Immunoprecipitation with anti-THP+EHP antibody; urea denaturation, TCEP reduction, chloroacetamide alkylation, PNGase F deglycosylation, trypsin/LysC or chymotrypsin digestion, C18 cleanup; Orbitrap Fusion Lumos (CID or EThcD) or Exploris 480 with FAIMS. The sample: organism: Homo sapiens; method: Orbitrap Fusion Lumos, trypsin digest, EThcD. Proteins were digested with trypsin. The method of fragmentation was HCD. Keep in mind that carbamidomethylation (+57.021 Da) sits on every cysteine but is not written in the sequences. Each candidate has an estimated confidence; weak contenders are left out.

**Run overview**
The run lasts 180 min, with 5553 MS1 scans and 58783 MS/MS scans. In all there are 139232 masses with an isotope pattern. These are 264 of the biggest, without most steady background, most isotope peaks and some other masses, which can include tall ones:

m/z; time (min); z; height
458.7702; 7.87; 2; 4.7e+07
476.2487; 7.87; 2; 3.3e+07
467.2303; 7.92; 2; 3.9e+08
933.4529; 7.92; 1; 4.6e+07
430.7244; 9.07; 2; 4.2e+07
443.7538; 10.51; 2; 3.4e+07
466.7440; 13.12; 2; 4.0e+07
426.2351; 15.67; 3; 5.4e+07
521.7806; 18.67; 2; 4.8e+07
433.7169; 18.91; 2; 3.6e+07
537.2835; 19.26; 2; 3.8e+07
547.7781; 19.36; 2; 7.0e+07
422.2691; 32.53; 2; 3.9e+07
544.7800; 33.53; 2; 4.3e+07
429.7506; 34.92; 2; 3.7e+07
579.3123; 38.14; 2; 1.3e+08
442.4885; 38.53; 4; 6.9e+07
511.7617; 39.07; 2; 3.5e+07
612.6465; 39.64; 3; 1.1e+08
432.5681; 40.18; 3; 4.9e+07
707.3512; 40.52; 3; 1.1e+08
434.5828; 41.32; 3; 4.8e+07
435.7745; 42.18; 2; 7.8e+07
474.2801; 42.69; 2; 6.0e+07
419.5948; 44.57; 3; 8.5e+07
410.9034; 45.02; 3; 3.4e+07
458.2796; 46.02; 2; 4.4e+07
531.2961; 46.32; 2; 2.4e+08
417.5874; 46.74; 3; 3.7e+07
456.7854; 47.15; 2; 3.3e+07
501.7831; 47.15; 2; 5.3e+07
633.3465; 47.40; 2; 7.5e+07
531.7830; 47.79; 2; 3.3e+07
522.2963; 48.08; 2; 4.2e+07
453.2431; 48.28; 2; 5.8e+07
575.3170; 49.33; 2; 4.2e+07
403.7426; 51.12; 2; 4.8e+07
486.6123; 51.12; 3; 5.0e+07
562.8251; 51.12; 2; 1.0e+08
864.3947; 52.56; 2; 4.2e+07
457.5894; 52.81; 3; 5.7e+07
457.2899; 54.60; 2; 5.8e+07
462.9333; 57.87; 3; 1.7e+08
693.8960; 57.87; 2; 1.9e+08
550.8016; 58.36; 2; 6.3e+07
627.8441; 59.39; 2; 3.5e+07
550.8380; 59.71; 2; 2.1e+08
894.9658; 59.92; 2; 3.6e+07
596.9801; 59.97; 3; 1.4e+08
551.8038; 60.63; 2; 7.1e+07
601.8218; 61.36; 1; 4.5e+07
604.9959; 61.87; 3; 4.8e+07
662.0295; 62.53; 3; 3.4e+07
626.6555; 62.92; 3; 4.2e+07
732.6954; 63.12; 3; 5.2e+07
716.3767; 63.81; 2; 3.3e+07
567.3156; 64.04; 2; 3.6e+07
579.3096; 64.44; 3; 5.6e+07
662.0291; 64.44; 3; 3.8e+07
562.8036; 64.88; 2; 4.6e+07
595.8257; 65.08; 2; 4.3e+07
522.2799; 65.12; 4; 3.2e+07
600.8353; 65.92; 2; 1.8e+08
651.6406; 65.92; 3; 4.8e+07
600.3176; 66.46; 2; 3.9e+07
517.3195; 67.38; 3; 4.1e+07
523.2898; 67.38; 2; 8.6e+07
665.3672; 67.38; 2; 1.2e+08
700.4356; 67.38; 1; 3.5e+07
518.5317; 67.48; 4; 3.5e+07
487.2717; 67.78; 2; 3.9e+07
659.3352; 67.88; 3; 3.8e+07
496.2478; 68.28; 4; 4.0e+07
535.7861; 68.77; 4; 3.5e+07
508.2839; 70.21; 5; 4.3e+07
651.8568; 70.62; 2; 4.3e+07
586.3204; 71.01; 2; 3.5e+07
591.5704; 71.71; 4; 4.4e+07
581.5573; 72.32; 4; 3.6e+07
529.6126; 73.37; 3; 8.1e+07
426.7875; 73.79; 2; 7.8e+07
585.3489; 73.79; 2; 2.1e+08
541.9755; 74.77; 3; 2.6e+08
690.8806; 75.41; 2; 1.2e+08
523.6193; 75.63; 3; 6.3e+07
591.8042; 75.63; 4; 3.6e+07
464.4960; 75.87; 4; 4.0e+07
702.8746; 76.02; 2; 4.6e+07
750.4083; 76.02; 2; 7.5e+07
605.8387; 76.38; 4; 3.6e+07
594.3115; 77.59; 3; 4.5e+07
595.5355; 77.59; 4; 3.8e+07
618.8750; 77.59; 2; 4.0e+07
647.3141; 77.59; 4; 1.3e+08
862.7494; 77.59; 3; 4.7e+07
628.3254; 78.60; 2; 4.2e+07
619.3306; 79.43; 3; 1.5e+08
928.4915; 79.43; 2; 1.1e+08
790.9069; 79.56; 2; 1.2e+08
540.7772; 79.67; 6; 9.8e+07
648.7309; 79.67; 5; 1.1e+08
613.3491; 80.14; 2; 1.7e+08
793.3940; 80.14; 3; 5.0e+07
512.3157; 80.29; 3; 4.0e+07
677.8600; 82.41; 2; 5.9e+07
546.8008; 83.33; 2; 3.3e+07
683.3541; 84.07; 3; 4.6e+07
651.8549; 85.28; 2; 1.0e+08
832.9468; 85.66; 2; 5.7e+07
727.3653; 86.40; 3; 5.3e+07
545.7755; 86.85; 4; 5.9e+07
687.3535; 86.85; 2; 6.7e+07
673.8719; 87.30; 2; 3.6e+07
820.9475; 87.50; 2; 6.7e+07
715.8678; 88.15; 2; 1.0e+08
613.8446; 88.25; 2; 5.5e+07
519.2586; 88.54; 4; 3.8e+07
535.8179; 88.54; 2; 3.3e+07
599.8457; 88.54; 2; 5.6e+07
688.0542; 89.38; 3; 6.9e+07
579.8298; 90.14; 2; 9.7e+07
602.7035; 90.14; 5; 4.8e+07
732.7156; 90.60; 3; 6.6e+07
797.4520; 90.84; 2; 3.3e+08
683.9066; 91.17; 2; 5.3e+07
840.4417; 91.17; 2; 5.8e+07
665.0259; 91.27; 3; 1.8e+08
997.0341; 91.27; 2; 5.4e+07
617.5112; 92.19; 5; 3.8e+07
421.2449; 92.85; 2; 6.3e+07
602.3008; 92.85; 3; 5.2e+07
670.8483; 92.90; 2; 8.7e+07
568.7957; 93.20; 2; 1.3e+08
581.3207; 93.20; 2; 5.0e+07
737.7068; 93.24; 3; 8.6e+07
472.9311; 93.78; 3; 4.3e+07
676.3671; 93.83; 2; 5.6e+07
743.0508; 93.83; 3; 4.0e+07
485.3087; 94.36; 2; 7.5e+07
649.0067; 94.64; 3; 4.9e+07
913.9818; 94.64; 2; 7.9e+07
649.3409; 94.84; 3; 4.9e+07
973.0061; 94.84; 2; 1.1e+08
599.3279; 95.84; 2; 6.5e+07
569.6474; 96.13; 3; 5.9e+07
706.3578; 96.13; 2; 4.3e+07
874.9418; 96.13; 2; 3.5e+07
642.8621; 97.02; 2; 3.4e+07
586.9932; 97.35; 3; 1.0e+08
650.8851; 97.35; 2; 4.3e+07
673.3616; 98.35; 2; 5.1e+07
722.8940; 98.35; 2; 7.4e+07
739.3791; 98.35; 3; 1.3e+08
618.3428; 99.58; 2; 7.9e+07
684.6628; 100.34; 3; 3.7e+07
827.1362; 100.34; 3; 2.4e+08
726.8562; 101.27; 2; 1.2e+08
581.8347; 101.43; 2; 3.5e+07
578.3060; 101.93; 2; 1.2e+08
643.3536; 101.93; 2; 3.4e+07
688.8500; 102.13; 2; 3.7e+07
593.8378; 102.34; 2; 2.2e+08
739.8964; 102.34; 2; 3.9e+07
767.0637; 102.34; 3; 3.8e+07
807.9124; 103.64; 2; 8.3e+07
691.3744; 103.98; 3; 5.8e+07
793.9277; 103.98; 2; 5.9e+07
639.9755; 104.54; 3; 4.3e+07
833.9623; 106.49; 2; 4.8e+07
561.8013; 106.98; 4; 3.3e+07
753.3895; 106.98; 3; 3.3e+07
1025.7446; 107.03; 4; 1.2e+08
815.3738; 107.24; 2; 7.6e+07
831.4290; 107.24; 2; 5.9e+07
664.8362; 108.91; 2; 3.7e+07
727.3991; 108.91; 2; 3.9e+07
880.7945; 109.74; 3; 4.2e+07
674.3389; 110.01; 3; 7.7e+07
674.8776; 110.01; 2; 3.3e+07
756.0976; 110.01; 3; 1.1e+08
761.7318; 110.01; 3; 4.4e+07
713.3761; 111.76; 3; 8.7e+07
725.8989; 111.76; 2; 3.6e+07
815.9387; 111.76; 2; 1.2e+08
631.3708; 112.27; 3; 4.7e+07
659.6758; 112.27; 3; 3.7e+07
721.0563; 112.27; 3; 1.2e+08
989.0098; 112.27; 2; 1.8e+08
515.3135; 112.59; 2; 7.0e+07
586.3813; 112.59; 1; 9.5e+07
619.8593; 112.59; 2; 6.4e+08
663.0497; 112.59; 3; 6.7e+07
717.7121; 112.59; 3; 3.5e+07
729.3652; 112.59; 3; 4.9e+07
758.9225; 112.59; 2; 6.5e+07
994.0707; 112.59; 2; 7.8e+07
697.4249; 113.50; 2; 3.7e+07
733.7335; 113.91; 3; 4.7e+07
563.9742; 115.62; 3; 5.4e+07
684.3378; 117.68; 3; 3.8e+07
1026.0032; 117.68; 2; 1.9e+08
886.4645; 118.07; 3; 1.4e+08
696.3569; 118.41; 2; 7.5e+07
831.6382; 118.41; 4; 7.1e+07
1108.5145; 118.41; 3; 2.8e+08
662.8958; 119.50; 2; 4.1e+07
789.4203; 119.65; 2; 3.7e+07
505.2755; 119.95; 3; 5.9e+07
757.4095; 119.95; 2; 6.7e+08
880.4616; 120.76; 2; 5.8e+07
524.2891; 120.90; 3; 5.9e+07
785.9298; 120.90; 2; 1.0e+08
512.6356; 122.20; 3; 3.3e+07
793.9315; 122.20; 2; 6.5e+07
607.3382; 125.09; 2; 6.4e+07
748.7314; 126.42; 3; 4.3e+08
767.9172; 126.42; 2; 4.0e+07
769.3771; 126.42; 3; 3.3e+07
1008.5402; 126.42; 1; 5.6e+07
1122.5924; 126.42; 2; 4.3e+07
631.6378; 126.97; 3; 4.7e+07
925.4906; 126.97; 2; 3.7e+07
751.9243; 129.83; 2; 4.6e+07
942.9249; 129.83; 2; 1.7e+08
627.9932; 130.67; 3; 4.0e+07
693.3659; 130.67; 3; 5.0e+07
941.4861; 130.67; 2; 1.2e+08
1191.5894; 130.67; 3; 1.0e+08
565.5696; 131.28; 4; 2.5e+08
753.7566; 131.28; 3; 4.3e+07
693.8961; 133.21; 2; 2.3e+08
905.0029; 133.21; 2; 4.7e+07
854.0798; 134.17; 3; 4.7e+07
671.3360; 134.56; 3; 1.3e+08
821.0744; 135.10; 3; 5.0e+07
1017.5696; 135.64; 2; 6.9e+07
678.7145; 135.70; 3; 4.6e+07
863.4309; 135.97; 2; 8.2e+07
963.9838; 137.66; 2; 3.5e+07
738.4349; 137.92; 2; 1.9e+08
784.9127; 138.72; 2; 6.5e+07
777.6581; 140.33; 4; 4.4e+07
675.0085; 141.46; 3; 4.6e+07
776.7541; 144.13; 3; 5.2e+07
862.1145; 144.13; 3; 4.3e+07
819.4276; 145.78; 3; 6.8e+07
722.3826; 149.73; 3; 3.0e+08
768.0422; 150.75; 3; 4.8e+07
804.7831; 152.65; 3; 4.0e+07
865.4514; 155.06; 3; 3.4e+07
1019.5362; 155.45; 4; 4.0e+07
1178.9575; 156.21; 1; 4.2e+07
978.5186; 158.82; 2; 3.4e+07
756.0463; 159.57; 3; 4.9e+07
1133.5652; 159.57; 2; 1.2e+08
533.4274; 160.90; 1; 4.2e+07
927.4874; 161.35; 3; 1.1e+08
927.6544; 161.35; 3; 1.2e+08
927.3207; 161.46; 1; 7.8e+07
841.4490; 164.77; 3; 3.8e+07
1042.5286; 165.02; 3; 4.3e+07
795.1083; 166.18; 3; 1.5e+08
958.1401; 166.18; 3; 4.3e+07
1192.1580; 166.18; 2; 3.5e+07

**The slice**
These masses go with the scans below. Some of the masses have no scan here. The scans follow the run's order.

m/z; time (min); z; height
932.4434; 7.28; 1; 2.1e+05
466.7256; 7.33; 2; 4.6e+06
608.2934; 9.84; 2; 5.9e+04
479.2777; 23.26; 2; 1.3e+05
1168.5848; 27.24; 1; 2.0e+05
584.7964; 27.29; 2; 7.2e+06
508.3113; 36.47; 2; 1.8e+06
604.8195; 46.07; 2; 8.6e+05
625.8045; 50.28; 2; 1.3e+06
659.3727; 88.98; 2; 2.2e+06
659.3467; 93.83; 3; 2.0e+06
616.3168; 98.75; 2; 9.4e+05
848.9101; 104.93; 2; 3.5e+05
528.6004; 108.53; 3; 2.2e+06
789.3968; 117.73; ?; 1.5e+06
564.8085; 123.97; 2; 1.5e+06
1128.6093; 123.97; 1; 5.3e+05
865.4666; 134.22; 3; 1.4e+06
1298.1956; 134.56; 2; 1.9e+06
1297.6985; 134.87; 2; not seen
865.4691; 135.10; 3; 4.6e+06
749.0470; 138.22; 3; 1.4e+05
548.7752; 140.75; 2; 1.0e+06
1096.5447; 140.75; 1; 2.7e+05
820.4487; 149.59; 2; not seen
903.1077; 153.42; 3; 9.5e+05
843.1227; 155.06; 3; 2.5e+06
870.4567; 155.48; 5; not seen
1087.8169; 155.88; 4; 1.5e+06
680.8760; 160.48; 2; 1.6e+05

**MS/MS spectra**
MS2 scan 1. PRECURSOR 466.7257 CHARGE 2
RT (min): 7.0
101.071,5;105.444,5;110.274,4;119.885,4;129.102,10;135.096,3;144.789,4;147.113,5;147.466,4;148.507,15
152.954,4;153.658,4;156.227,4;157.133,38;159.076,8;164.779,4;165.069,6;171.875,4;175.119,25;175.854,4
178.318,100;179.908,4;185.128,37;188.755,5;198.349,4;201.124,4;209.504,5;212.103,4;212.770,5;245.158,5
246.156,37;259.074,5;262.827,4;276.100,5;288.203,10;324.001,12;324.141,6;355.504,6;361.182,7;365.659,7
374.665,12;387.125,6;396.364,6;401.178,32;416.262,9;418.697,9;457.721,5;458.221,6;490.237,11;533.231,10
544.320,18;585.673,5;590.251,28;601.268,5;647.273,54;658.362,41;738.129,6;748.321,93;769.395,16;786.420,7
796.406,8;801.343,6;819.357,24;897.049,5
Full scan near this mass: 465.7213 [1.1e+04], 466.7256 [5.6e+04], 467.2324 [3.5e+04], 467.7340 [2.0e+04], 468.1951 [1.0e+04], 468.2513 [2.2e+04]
Sequence: IATGGGDDAR
Confidence: 99%
Runners-up: none found
Identified fragments:
a2	157.13
int(TG)	159.08
y1	175.12
b2	185.13
y2	246.16
y7++	324.14
y3	361.18
y8-H2O++	365.66
y8++	374.67
y9-H2O++	401.18
parent-H2O++	457.72
parent-H2O++ 13C	458.22
y5	533.23
y6	590.25
y7	647.27
y8	748.32
y9-H2O	801.34
y9	819.36

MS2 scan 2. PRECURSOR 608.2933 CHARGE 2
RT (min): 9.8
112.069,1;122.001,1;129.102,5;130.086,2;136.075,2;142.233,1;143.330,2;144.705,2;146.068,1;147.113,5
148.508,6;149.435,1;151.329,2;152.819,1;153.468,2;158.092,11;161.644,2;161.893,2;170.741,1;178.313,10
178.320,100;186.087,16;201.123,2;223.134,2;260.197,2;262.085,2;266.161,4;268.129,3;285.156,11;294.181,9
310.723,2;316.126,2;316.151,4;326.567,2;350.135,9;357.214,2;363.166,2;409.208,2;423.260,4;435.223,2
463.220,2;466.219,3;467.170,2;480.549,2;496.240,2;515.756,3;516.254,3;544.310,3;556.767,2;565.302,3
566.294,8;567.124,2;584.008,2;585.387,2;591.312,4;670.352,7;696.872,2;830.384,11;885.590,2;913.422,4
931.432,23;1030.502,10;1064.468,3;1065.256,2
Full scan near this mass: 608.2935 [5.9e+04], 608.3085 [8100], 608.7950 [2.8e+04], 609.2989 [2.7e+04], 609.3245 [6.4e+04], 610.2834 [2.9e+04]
Sequence: NAVTCGSLEHK
Confidence: 70%
Runners-up: NAVTCGSIEHK (confidence 20%)
The sequence fits with Ile and with Leu.
Identified fragments for the leading candidate:
y1-H2O	129.10
y1-NH3	130.09
y1	147.11
a2	158.09
b2	186.09
y2-H2O	266.16
b3-NH3	268.13
b3	285.16
y8++	466.22
y9++	515.76
y9++ 13C	516.25
y6	670.35
y7	830.38
y8-H2O	913.42
y8	931.43
y9	1030.50

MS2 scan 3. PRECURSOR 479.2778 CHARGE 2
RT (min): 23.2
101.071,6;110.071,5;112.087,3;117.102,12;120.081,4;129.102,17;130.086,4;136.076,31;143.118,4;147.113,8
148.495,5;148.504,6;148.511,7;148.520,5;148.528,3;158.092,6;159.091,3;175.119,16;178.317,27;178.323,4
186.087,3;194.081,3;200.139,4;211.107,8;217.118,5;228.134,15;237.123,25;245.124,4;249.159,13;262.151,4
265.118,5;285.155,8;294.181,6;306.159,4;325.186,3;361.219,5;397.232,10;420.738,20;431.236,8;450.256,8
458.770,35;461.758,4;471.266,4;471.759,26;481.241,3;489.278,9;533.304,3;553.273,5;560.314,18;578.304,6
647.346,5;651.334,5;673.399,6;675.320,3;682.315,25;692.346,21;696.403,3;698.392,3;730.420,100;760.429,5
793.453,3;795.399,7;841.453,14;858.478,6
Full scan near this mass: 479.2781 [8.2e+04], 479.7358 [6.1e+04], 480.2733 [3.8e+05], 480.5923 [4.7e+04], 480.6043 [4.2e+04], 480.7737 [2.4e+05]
Sequence: VQGLAQVSR
Confidence: 99%
Runners-up: none found
Identified fragments:
immonium Q	101.07
immonium R-NH3	112.09
y1-NH3	158.09
y1	175.12
a2	200.14
b2-NH3	211.11
b2	228.13
y2-NH3	245.12
y2	262.15
b3	285.16
y3	361.22
y8-H2O++	420.74
y4-H2O	471.27
y4	489.28
y5	560.31
y6	673.40
b7	696.40
y7	730.42
y8-NH3	841.45
y8	858.48

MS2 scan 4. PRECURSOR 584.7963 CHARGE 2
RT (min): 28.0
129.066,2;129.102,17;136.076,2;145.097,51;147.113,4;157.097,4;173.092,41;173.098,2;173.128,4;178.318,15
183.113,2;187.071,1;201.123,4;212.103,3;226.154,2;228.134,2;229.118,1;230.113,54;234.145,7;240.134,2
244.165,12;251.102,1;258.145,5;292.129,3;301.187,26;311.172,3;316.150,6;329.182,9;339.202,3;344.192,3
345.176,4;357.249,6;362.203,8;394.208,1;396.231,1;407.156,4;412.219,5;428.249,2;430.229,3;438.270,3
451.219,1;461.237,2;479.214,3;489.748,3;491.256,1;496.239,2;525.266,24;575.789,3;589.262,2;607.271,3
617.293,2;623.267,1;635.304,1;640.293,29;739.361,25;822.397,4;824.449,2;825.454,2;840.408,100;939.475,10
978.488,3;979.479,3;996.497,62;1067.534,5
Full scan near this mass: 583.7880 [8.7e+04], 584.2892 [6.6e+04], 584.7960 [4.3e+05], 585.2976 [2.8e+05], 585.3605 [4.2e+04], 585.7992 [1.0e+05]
Sequence: TAGVTVDYQSK
Confidence: 99%
Runners-up: none found
Identified fragments:
int(AG)	129.07
y1-H2O	129.10
immonium Y	136.08
a2	145.10
y1	147.11
int(GV)	157.10
b2	173.09
int(VT-CO)	173.13
int(VT-H2O)	183.11
int(VT)	201.12
b3-H2O	212.10
int(AGV)	228.13
b3	230.11
y2	234.15
int(GVT-H2O)	240.13
int(GVT)	258.15
int(YQ)	292.13
a4	301.19
b4-H2O	311.17
int(TVD)	316.15
b4	329.18
y3-H2O	344.19
y3-NH3	345.18
y3	362.20
int(DYQ)	407.16
b5-H2O	412.22
b5	430.23
y8-H2O++	461.24
int(TVDY)	479.21
y9-H2O++	489.75
y4	525.27
parent-H2O++	575.79
y5-NH3	623.27
y5	640.29
y6	739.36
y7-H2O	822.40
y7	840.41
y8	939.48
y9-H2O	978.49
y9-NH3	979.48
y9	996.50
y10	1067.53

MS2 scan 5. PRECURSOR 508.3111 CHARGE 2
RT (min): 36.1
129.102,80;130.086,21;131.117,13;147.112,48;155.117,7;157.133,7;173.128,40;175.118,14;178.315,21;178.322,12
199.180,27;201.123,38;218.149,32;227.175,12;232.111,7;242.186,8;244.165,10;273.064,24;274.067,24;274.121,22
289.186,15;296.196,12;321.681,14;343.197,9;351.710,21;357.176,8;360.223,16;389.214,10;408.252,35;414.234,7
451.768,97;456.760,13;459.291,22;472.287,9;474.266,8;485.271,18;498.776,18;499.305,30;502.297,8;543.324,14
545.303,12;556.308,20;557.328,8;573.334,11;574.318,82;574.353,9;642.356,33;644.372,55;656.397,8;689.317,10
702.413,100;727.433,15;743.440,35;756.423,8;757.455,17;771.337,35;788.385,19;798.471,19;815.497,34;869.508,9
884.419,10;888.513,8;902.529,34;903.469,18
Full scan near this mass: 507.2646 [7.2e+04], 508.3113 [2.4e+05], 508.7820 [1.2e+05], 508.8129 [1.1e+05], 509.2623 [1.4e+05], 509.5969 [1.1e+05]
Sequence: LSIKDVAAAK
Confidence: 99%
Runners-up: none found
Identified fragments:
y1-H2O	129.10
y1-NH3	130.09
y1	147.11
a2	173.13
b2	201.12
y2	218.15
int(IK)	242.19
y3	289.19
b3-H2O	296.20
y4-NH3	343.20
y7++	351.71
int(DVAA)	357.18
y4	360.22
y8++	408.25
int(KDVA)	414.23
y9++	451.77
y5	459.29
parent-H2O++	499.31
y6-H2O	556.31
b5	557.33
y6	574.32
b6	656.40
y7	702.41
b7	727.43
b8	798.47
y8	815.50
b9	869.51
y9	902.53
Looks chimeric with: VNDRNGDLPADIAR/3 at m/z 509.26, with y1 175.12, y4 474.27, y5 545.30, y6 642.36, b7 771.34, b8 884.42

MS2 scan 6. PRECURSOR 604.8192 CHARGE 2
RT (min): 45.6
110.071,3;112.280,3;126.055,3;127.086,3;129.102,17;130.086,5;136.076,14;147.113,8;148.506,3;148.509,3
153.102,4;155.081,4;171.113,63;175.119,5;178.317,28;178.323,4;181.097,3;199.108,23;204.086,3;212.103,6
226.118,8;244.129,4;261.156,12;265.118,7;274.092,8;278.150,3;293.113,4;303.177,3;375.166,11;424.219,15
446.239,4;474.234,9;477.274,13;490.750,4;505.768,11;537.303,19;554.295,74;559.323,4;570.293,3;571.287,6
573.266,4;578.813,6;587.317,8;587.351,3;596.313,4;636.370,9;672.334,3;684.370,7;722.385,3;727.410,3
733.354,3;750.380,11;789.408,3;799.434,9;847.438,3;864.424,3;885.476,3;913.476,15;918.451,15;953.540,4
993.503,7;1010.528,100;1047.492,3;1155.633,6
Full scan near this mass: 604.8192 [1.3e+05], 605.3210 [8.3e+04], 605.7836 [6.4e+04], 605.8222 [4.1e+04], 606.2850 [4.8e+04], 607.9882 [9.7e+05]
Sequence: TPPNYVLYNK
Confidence: 99%
Runners-up: none found
Identified fragments:
y1-H2O	129.10
y1-NH3	130.09
immonium Y	136.08
y1	147.11
a2	171.11
b2-H2O	181.10
b2	199.11
int(PN)	212.10
y2-NH3	244.13
y2	261.16
b3-H2O	278.15
int(PNY)	375.17
y3	424.22
int(PNYV)	474.23
y8++	505.77
y4	537.30
y9++	554.30
int(PPNYV)	571.29
b5	573.27
int(PNYVL)	587.32
y5	636.37
b6	672.33
int(PPNYVL)	684.37
int(PNYVLY)	750.38
y6	799.43
y7	913.48
y8-NH3	993.50
y8	1010.53

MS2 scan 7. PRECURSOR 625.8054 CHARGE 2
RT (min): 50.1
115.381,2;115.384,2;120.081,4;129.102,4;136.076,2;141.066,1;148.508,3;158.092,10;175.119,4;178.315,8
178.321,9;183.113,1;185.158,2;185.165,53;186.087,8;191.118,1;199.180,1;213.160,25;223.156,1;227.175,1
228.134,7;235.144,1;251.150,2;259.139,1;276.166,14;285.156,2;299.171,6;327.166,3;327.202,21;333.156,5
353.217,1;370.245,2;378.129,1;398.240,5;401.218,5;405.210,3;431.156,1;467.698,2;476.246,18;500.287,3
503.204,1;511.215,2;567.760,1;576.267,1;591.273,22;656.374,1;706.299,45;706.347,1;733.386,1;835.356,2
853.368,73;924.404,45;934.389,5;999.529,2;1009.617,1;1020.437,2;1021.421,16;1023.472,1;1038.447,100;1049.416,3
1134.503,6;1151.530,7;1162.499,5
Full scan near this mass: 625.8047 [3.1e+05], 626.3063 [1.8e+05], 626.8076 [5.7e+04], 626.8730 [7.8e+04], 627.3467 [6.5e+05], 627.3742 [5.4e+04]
Sequence: VLNAFDDAETR
Confidence: 99%
Runners-up: none found
Identified fragments:
immonium F	120.08
y1-NH3	158.09
y1	175.12
a2	185.17
int(NA)	186.09
b2	213.16
int(LN)	228.13
y2-NH3	259.14
y2	276.17
int(LNA)	299.17
b3	327.20
int(NAF)	333.16
a4	370.25
int(FDD)	378.13
b4	398.24
y3	405.21
y4	476.25
y9-NH3++	511.22
y10-NH3++	567.76
y10++	576.27
y5	591.27
y6	706.30
y7-H2O	835.36
y7	853.37
y8	924.40
y9-H2O	1020.44
y9-NH3	1021.42
y9	1038.45
y10-NH3	1134.50
y10	1151.53

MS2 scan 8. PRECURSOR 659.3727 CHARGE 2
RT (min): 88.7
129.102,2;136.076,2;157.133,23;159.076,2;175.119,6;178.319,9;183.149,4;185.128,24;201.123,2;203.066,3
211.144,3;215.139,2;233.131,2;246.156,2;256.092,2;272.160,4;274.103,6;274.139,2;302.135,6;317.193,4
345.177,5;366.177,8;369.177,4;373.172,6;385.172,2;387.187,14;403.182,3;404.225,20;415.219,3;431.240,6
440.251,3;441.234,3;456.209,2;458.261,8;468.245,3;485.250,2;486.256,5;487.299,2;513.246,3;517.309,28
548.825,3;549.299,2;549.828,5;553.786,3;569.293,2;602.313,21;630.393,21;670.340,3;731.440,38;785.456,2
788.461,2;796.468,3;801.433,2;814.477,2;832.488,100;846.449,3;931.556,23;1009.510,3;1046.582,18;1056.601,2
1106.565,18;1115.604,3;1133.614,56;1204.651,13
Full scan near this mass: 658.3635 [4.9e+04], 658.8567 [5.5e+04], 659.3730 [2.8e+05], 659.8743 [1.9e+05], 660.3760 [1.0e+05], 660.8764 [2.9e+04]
Sequence: LASDVTTLISAAR
Confidence: 99%
Runners-up: none found
Identified fragments:
a2	157.13
int(AS)	159.08
y1	175.12
b2	185.13
int(VT)	201.12
int(SD)	203.07
int(TL)	215.14
y2	246.16
int(ASD-H2O)	256.09
b3	272.16
int(ASD)	274.10
int(SDV)	302.14
y3	317.19
b4-H2O	369.18
int(ASDV)	373.17
b4	387.19
int(SDVT)	403.18
y4	404.23
a5	458.26
b5-H2O	468.25
b5	486.26
y5	517.31
b6-H2O	569.29
y6	630.39
b7-H2O	670.34
y7	731.44
b8	801.43
y8-H2O	814.48
y8	832.49
y9	931.56
y10	1046.58
y11-H2O	1115.60
y11	1133.61
y12	1204.65

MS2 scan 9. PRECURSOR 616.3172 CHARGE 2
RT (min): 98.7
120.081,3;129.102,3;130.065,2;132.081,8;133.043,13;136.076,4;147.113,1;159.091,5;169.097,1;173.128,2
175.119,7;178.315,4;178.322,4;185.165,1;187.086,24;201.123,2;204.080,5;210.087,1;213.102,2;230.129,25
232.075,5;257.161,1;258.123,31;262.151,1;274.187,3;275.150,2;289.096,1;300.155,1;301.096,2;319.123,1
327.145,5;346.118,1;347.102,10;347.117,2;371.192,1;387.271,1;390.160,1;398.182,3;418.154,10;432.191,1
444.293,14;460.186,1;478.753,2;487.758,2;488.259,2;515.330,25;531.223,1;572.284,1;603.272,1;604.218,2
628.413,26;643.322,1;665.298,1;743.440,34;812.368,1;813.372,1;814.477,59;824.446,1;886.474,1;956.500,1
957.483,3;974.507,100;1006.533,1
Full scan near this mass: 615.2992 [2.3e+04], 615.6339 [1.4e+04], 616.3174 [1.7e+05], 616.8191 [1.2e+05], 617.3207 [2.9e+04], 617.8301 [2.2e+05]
Sequence: AWCADIAGLVR
Confidence: 99%
Runners-up: none found
Identified fragments:
immonium C(cam)	133.04
immonium W	159.09
y1	175.12
int(CA-CO)	204.08
a2	230.13
int(CA)	232.08
y2-NH3	257.16
b2	258.12
y2	274.19
int(ADI)	300.16
int(WC-CO)	319.12
int(CAD)	347.10
int(WC)	347.12
int(ADIA)	371.19
y3	387.27
a3	390.16
b3	418.15
y4	444.29
int(CADI)	460.19
y9-H2O++	478.75
y9++	487.76
y9++ 13C	488.26
y5	515.33
y10-NH3++	572.28
b5	604.22
y6	628.41
y7	743.44
y8	814.48
y9-H2O	956.50
y9-NH3	957.48
y9	974.51

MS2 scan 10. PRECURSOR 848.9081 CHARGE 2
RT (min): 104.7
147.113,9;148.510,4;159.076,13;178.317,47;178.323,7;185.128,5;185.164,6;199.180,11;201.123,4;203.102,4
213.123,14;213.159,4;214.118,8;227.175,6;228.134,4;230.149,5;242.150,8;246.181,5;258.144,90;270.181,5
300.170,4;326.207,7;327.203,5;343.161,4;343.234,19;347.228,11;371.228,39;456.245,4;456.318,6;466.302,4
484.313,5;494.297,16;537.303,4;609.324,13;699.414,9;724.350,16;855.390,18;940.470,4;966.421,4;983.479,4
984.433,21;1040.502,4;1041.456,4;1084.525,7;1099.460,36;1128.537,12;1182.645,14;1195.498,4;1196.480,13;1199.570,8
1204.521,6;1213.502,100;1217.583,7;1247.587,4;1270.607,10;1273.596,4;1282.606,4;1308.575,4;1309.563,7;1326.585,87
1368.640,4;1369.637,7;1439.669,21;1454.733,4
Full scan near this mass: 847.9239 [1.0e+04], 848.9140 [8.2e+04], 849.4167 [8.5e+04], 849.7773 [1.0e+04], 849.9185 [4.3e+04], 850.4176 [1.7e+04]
Sequence: TGVILNDEMDDFTVK
Confidence: 99%
Runners-up: none found
Identified fragments:
y1	147.11
b2	159.08
int(VI-CO)	185.16
int(IL-CO)	199.18
int(TV)	201.12
int(VI)	213.16
int(IL)	227.18
int(LN)	228.13
a3	230.15
y2	246.18
b3	258.14
int(GVI)	270.18
int(LND)	343.16
a4	343.23
y3	347.23
b4	371.23
int(ILND)	456.25
a5	456.32
b5-H2O	466.30
b5	484.31
y4	494.30
y5	609.32
y6	724.35
y7	855.39
y8-H2O	966.42
y8	984.43
y9	1099.46
y10-H2O	1195.50
y10-NH3	1196.48
y10	1213.50
y11-H2O	1308.58
y11-NH3	1309.56
y11	1326.59
y12	1439.67

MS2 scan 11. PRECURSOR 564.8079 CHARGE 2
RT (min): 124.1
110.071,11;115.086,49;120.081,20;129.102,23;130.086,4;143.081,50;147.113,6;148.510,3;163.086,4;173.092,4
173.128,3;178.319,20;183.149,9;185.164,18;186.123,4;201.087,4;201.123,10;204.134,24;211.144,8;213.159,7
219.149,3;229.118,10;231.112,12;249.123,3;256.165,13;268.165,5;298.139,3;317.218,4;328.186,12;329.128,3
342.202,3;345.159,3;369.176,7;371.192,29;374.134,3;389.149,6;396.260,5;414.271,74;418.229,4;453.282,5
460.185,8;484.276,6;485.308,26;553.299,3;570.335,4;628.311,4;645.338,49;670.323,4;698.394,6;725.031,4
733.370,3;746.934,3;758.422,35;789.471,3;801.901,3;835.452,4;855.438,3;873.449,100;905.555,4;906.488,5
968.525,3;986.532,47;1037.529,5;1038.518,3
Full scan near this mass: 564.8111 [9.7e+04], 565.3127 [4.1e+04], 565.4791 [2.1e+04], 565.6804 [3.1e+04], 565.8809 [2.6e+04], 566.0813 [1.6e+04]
Sequence: [Carbamyl]-VIDLCAPIGK
Confidence: 85%
Runners-up: none found
Identified fragments:
a1	115.09
y1-H2O	129.10
y1-NH3	130.09
b1	143.08
y1	147.11
int(PI-CO)	183.15
y2-H2O	186.12
int(ID-CO)	201.12
y2	204.13
int(PI)	211.14
int(ID)	229.12
b2	256.17
int(PIG)	268.17
y3	317.22
int(CAP)	329.13
int(IDL)	342.20
int(LCA)	345.16
b3	371.19
int(DLC)	389.15
y4-H2O	396.26
y4	414.27
int(DLCA)	460.19
b4	484.28
y5	485.31
y6-NH3	628.31
y6	645.34
y7	758.42
y8-H2O	855.44
y8	873.45
y9-H2O	968.53
y9	986.53

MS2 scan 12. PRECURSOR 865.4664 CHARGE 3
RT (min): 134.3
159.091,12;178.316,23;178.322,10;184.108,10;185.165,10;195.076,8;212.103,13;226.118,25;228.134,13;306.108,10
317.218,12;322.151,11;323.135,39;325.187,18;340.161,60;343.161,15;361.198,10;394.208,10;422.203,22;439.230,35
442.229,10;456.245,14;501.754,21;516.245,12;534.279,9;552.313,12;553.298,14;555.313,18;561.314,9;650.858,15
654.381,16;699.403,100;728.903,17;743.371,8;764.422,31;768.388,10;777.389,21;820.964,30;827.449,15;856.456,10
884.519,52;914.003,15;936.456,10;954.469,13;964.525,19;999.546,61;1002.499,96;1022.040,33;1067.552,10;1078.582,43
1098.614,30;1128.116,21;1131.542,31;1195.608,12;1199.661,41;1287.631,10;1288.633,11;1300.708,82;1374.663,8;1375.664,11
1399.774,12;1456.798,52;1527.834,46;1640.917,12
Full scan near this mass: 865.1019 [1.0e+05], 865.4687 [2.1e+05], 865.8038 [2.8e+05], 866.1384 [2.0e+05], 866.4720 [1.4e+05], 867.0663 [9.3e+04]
Sequence: NPQVLDTWLAGVTTVDGKPGLDAVK
Confidence: 99%
Runners-up: none found
Identified fragments:
immonium W	159.09
a2	184.11
b2-NH3	195.08
b2	212.10
int(PQ)	226.12
int(QV)	228.13
y3	317.22
b3-H2O	322.15
b3-NH3	323.14
int(PQV)	325.19
b3	340.16
b4-NH3	422.20
b4	439.23
int(QVLD)	456.25
int(LDTW)	516.25
b5	552.31
int(PQVLD)	553.30
y13++	650.86
y7	699.40
y15++	728.90
y16++	764.42
b7	768.39
y17++	820.96
y24+++	827.45
y9	884.52
y18++	914.00
b8-H2O	936.46
b8	954.47
y19++	964.53
y10	999.55
y20++	1022.04
b9	1067.55
y21++	1078.58
y11	1098.61
y22++	1128.12
b11	1195.61
y12	1199.66
y13	1300.71
y14	1399.77
y15	1456.80
y16	1527.83
y17	1640.92

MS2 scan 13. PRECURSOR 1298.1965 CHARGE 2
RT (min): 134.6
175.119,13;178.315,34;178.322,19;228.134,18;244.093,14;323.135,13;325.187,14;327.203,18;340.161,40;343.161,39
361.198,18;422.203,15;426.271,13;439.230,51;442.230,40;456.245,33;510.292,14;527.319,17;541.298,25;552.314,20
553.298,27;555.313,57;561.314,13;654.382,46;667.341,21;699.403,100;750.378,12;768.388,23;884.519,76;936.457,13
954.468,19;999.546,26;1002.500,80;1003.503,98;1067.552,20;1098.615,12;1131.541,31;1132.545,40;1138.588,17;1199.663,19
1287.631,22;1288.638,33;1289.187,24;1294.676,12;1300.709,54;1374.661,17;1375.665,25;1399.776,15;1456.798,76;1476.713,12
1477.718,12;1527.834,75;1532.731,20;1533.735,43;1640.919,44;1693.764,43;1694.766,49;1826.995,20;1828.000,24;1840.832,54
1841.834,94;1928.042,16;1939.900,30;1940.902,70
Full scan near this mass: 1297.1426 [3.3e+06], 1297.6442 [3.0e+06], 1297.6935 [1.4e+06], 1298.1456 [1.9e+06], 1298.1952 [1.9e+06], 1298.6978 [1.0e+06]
Sequence: NPQVLDTWLAGVTTVDGKPGLDAVK selected as M+1
Confidence: 99%
Runners-up: none found
Identified fragments:
int(QV)	228.13
b3-NH3	323.14
int(PQV)	325.19
b3	340.16
b4-NH3	422.20
b4	439.23
int(QVLD)	456.25
y5-H2O	527.32
b5	552.31
int(PQVLD)	553.30
b6	667.34
y7	699.40
b7-H2O	750.38
b7	768.39
y9	884.52
b8-H2O	936.46
b8	954.47
y10	999.55
b9	1067.55
y11	1098.62
b10	1138.59
y12	1199.66
parent-NH3++	1289.19
b12	1294.68
y13	1300.71
y14	1399.78
y15	1456.80
y16	1527.83
y17	1640.92
y18	1827.00
y18 13C	1828.00
y19	1928.04

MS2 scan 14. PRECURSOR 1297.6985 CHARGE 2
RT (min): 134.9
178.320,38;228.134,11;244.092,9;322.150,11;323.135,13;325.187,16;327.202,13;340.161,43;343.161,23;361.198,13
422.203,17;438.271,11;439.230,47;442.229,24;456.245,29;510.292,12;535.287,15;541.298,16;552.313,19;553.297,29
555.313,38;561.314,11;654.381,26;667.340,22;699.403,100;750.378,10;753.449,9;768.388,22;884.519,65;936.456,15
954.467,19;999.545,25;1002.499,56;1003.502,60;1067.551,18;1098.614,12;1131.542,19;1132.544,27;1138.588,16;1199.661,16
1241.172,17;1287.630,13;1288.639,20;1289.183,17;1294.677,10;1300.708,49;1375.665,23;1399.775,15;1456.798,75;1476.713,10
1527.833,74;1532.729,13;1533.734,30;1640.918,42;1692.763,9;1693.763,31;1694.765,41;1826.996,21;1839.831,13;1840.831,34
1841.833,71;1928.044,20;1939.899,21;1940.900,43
The same neutral mass as scan 12, in a different charge state. The peaks in common include scan 12's y10, y11, y12, y13, y14, y15, y16 and y17.
Sequence: NPQVLDTWLAGVTTVDGKPGLDAVK
Confidence: 99%
Runners-up: none found
Identified fragments:
int(QV)	228.13
b3-H2O	322.15
b3-NH3	323.14
int(PQV)	325.19
b3	340.16
b4-NH3	422.20
int(PQVL)	438.27
b4	439.23
int(QVLD)	456.25
b5-NH3	535.29
b5	552.31
int(PQVLD)	553.30
b6	667.34
y7	699.40
b7-H2O	750.38
b7	768.39
y9	884.52
b8-H2O	936.46
b8	954.47
y10	999.55
b9	1067.55
y11	1098.61
b10	1138.59
y12	1199.66
parent-NH3++	1289.18
b12	1294.68
y13	1300.71
y14	1399.78
y15	1456.80
y16	1527.83
y17	1640.92
y18	1827.00
y19	1928.04

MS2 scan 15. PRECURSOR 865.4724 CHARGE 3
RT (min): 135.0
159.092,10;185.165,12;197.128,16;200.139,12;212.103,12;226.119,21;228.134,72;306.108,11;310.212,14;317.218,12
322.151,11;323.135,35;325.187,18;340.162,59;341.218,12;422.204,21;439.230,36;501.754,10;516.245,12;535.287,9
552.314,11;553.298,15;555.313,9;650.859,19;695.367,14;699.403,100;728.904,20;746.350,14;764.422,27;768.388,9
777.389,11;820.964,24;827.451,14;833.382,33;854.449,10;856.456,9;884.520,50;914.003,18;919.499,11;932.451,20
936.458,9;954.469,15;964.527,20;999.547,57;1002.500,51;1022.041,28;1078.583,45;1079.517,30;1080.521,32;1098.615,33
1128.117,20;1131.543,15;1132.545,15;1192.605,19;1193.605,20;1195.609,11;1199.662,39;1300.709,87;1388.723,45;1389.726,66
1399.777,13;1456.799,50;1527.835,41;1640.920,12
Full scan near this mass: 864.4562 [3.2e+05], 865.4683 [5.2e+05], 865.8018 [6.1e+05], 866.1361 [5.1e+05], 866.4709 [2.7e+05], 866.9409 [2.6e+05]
Same neutral mass as scan 14, at another charge and at about the same time. Recurring here: that scan's y10, y11, y12, y13, y14, y15, y16 and y17.
Sequence: NPQVLDTWLAGVTTVDGKPGLDAVK
Confidence: 90%
Runners-up: none found
Identified fragments:
immonium W	159.09
int(QV-CO)	200.14
b2	212.10
int(PQ)	226.12
int(QV)	228.13
y3	317.22
b3-H2O	322.15
b3-NH3	323.14
int(PQV)	325.19
b3	340.16
int(QVL)	341.22
b4-NH3	422.20
b4	439.23
int(LDTW)	516.25
b5-NH3	535.29
b5	552.31
int(PQVLD)	553.30
y13++	650.86
y7	699.40
y15++	728.90
y16++	764.42
b7	768.39
y17++	820.96
y24+++	827.45
y9	884.52
y18++	914.00
b8-H2O	936.46
b8	954.47
y19++	964.53
y10	999.55
y20++	1022.04
y21++	1078.58
y11	1098.62
y22++	1128.12
b11	1195.61
y12	1199.66
y13	1300.71
y14	1399.78
y15	1456.80
y16	1527.84
y17	1640.92

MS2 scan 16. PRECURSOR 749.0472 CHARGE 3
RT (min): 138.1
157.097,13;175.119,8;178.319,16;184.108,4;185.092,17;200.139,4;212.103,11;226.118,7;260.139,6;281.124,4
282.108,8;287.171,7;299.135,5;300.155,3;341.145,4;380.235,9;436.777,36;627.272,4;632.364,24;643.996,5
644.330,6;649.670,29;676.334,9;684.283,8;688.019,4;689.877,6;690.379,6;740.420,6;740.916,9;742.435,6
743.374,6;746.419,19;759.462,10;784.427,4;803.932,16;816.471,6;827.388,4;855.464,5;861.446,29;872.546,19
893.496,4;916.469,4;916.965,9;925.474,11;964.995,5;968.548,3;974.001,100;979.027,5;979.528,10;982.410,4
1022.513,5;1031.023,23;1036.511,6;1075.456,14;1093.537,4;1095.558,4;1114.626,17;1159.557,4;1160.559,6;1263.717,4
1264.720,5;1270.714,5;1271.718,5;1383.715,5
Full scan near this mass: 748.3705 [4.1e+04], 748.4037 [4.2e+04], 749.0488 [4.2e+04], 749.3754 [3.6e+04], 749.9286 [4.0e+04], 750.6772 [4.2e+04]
Sequence: SPNPQDDLDYLDIPAFLRR
Confidence: 99%
Runners-up: none found
Identified fragments:
a2	157.10
y1	175.12
int(PN-CO)	184.11
b2	185.09
int(PN)	212.10
int(PQ)	226.12
b3-H2O	281.12
b3-NH3	282.11
b3	299.14
int(PQD)	341.15
y6++	380.24
y7++	436.78
y10++	632.36
y16+++	649.67
int(PQDDLD)	684.28
y11++	689.88
y11++ 13C	690.38
y6-NH3	742.44
parent-NH3+++	743.37
y12++	746.42
y6	759.46
y13++	803.93
y14++	861.45
y7	872.55
y15-H2O++	916.47
y15-NH3++	916.97
y15++	925.47
y16-H2O++	965.00
y16++	974.00
b9	982.41
y17-NH3++	1022.51
y17++	1031.02
y10	1263.72
y10 13C	1264.72

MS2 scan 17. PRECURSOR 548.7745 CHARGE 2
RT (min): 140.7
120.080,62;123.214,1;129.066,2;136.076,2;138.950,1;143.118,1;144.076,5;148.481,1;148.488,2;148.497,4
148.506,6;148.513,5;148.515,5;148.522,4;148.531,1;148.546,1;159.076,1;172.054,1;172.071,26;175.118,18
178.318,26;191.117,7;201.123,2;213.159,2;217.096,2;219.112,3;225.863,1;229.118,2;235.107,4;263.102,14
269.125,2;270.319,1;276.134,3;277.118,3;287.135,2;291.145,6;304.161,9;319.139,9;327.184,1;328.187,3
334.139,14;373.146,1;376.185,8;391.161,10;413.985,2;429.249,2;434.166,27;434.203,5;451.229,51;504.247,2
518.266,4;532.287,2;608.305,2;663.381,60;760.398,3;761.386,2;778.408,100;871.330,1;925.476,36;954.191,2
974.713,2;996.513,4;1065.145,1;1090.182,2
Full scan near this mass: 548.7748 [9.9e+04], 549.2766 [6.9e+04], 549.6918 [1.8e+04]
Sequence: [Carbamyl]-GAFDLVFER
Confidence: 90%
Runners-up: none found
Identified fragments:
immonium F	120.08
a2	144.08
b2	172.07
y1	175.12
int(AF-CO)	191.12
int(DL-CO)	201.12
int(LV)	213.16
int(AF)	219.11
int(DL)	229.12
int(FD-CO)	235.11
int(FD)	263.10
int(FE)	277.12
y2-NH3	287.14
a3	291.15
y2	304.16
b3	319.14
int(DLV)	328.19
int(AFD)	334.14
int(FDL)	376.19
b4	434.17
y3-NH3	434.20
y3	451.23
y4-H2O	532.29
y5	663.38
y6-H2O	760.40
y6-NH3	761.39
y6	778.41
y7	925.48
y8	996.51

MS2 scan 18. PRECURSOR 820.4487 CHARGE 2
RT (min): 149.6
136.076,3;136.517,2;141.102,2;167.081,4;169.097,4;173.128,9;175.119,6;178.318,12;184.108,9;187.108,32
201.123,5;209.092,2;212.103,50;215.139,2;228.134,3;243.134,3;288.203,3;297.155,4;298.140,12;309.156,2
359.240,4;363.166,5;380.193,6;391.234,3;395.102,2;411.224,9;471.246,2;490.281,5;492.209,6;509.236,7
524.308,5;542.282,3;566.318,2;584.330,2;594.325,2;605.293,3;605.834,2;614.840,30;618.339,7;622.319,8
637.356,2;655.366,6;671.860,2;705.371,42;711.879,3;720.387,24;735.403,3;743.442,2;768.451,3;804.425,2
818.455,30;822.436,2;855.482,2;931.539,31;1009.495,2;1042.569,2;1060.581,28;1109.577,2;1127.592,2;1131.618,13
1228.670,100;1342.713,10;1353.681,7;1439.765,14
Sequence: SLPNPAELISQMAIR
Confidence: 99%
Runners-up: none found
Identified fragments:
int(PA-CO)	141.10
int(PA)	169.10
a2	173.13
y1	175.12
int(PN-CO)	184.11
b2	201.12
int(PN)	212.10
int(EL-CO)	215.14
int(EL)	243.13
y2	288.20
int(PAE)	298.14
int(PNP)	309.16
y3	359.24
int(PNPA)	380.19
int(PAEL)	411.22
y4	490.28
int(PNPAE)	509.24
int(PAELI)	524.31
y10++	566.32
y11-H2O++	605.83
y11++	614.84
y5	618.34
int(PNPAEL)	622.32
y12++	671.86
y6	705.37
y13-NH3++	711.88
y13++	720.39
b8-H2O	804.43
y7	818.46
b8	822.44
y8	931.54
y9-H2O	1042.57
y9	1060.58
y10	1131.62
y11	1228.67
y12	1342.71
y13	1439.77

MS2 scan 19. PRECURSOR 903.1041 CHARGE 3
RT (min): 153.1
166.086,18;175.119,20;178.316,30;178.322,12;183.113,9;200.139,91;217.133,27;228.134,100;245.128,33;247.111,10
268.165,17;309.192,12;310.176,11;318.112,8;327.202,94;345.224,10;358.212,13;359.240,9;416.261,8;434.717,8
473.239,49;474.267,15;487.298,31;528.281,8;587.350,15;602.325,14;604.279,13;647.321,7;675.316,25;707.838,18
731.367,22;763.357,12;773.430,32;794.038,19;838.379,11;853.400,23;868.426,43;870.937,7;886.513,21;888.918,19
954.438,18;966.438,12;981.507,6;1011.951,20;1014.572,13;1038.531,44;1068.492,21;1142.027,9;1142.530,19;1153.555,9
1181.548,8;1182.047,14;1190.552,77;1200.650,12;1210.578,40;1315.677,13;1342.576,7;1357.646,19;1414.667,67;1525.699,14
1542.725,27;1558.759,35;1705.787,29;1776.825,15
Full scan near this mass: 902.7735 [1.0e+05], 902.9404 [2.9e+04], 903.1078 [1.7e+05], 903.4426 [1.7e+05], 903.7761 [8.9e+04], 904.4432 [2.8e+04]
Sequence: NLVPFLDMAYQGFGDGIHEDAAAVR selected as M+1
Confidence: 90%
Runners-up: none found
Identified fragments:
y1	175.12
a2	200.14
int(PF-CO)	217.13
b2	228.13
int(PF)	245.13
b3-H2O	309.19
b3-NH3	310.18
int(DMA)	318.11
b3	327.20
y3	345.22
int(PFL)	358.21
y4	416.26
y8++	434.72
int(PFLD)	473.24
y5	487.30
y6	602.33
int(PFLDM)	604.28
int(PFLDMA)	675.32
y14++	707.84
y7	731.37
y15-NH3++	763.36
y22+++	794.04
y16++	853.40
y8	868.43
y17++	888.92
y18++	954.44
y9	981.51
y19++	1011.95
y10	1038.53
y20++	1068.49
y21++	1142.03
y21++ 13C	1142.53
y11	1153.56
b22++	1181.55
y22-NH3++	1182.05
y22++	1190.55
y12	1210.58
y13	1357.65
y14	1414.67
y15-NH3	1525.70
y15	1542.73
y16	1705.79
y17	1776.83

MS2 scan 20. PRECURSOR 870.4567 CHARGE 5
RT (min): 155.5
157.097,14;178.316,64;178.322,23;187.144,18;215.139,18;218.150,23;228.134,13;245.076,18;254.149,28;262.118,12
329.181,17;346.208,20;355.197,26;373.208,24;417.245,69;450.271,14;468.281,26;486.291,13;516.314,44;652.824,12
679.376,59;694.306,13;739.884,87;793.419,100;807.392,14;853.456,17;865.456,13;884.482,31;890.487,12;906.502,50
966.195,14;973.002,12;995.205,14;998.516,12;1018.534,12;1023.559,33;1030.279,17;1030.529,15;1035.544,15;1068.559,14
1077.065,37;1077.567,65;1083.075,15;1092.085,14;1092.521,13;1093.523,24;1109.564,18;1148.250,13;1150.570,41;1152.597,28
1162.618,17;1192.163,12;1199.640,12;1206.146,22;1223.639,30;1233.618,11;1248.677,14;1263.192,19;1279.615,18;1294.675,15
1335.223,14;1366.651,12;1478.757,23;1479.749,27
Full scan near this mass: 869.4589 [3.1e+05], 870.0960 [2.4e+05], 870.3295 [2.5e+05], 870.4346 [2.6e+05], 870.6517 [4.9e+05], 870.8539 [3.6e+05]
Sequence: ASITLVDTNLTHIWKPLLHEVAAGSLNSSEDELNYVAQAK
Confidence: 90%
Runners-up: none found
Identified fragments:
y2	218.15
b3-H2O	254.15
y3-NH3	329.18
y3	346.21
b4-H2O	355.20
b4	373.21
y4	417.25
b5-H2O	468.28
b5	486.29
y5	516.31
y6	679.38
y7	793.42
y8	906.50
y9	1035.54
b32+++	1148.25
y10	1150.57
y11	1279.62
y12	1366.65

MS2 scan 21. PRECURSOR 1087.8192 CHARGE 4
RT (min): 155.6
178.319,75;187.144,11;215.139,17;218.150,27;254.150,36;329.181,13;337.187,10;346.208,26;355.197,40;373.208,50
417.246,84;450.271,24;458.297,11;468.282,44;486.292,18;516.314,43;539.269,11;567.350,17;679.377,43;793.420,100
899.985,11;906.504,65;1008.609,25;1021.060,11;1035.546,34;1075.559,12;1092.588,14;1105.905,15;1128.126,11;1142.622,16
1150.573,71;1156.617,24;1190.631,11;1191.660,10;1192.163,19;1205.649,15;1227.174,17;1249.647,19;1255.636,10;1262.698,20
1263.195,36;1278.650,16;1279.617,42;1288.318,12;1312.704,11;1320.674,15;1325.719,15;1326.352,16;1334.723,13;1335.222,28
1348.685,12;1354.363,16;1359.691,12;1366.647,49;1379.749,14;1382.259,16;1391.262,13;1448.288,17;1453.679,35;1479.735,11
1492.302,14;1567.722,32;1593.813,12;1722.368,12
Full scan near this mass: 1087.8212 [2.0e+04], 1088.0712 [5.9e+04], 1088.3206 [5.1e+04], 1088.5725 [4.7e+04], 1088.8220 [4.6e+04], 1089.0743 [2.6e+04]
Same neutral mass as scan 20, at another charge and at about the same time. Recurring here: scan 20's y5, y6, y7, y8, y9, y10, y11 and y12.
Sequence: ASITLVDTNLTHIWKPLLHEVAAGSLNSSEDELNYVAQAK
Confidence: 99%
Runners-up: none found
Identified fragments:
int(IT-CO)	187.14
int(IT)	215.14
y2	218.15
b3-H2O	254.15
y3-NH3	329.18
y3	346.21
b4-H2O	355.20
b4	373.21
y4	417.25
a5	458.30
b5-H2O	468.28
b5	486.29
y5	516.31
b6-H2O	567.35
y6	679.38
y7	793.42
y8	906.50
y9	1035.55
y10	1150.57
b21++	1191.66
b21++ 13C	1192.16
b22++	1227.17
b12-NH3	1249.65
b23++	1262.70
b23++ 13C	1263.20
y11	1279.62
y35+++	1288.32
b25-H2O++	1325.72
b25++	1334.72
b25++ 13C	1335.22
y37+++	1359.69
y12	1366.65
b13	1379.75
b26-H2O++	1382.26
b26++	1391.26
b27++	1448.29
y13	1453.68
y14	1567.72

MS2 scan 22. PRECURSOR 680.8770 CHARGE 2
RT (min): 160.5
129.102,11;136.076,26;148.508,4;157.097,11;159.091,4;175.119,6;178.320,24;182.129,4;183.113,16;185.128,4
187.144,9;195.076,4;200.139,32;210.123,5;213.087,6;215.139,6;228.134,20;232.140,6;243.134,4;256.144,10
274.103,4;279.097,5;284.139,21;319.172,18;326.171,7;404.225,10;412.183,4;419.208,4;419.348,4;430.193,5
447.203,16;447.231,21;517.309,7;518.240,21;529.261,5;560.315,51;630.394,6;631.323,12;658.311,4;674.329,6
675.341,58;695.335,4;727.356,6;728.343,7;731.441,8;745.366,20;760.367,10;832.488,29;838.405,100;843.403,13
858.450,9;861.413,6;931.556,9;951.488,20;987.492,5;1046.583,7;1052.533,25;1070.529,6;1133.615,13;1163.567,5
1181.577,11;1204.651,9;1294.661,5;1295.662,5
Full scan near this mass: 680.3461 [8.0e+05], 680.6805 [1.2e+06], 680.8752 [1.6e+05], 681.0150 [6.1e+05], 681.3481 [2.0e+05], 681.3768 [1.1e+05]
Compared with scan 8, the neutral mass is about 43.01 Da heavier. Shared peaks include scan 8's y5, y6, y7, y8, y9, y10, y11 and y12. Moved by the same mass: that scan's b2 to 228.13, b4 to 430.19, b5 to 529.26.
Sequence: [Carbamyl]-LASDVTTLISAAR
Confidence: 85%
Runners-up: none found
Identified fragments:
a1	129.10
b1	157.10
y1	175.12
a2	200.14
b2-H2O	210.12
b2	228.13
int(ASD)	274.10
y4	404.23
b4-H2O	412.18
b4	430.19
y5	517.31
b5	529.26
y6	630.39
y7	731.44
y8	832.49
y9	931.56
y10	1046.58
y11	1133.62
y12	1204.65

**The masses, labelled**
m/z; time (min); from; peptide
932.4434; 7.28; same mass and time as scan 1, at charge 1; IATGGGDDAR
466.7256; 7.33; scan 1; IATGGGDDAR
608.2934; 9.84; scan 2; NAVTCGSLEHK (I or L uncertain)
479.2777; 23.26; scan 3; VQGLAQVSR
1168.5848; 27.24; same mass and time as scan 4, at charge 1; TAGVTVDYQSK
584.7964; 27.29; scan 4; TAGVTVDYQSK
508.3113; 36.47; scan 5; LSIKDVAAAK
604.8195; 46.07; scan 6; TPPNYVLYNK
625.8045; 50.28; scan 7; VLNAFDDAETR
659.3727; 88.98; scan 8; LASDVTTLISAAR
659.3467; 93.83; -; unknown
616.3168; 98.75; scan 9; AWCADIAGLVR
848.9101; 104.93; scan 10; TGVILNDEMDDFTVK
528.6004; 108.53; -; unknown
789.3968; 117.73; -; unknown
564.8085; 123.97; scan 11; [Carbamyl]-VIDLCAPIGK
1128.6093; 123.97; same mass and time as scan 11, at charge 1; [Carbamyl]-VIDLCAPIGK
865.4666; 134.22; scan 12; NPQVLDTWLAGVTTVDGKPGLDAVK
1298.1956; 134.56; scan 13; NPQVLDTWLAGVTTVDGKPGLDAVK selected as M+1
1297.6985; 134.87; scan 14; NPQVLDTWLAGVTTVDGKPGLDAVK
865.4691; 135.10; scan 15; NPQVLDTWLAGVTTVDGKPGLDAVK
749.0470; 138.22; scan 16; SPNPQDDLDYLDIPAFLRR
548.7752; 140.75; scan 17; [Carbamyl]-GAFDLVFER
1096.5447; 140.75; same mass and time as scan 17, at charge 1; [Carbamyl]-GAFDLVFER
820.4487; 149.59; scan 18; SLPNPAELISQMAIR
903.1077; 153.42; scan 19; NLVPFLDMAYQGFGDGIHEDAAAVR selected as M+1
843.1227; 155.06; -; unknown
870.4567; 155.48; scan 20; ASITLVDTNLTHIWKPLLHEVAAGSLNSSEDELNYVAQAK
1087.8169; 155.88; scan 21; ASITLVDTNLTHIWKPLLHEVAAGSLNSSEDELNYVAQAK
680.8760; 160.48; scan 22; [Carbamyl]-LASDVTTLISAAR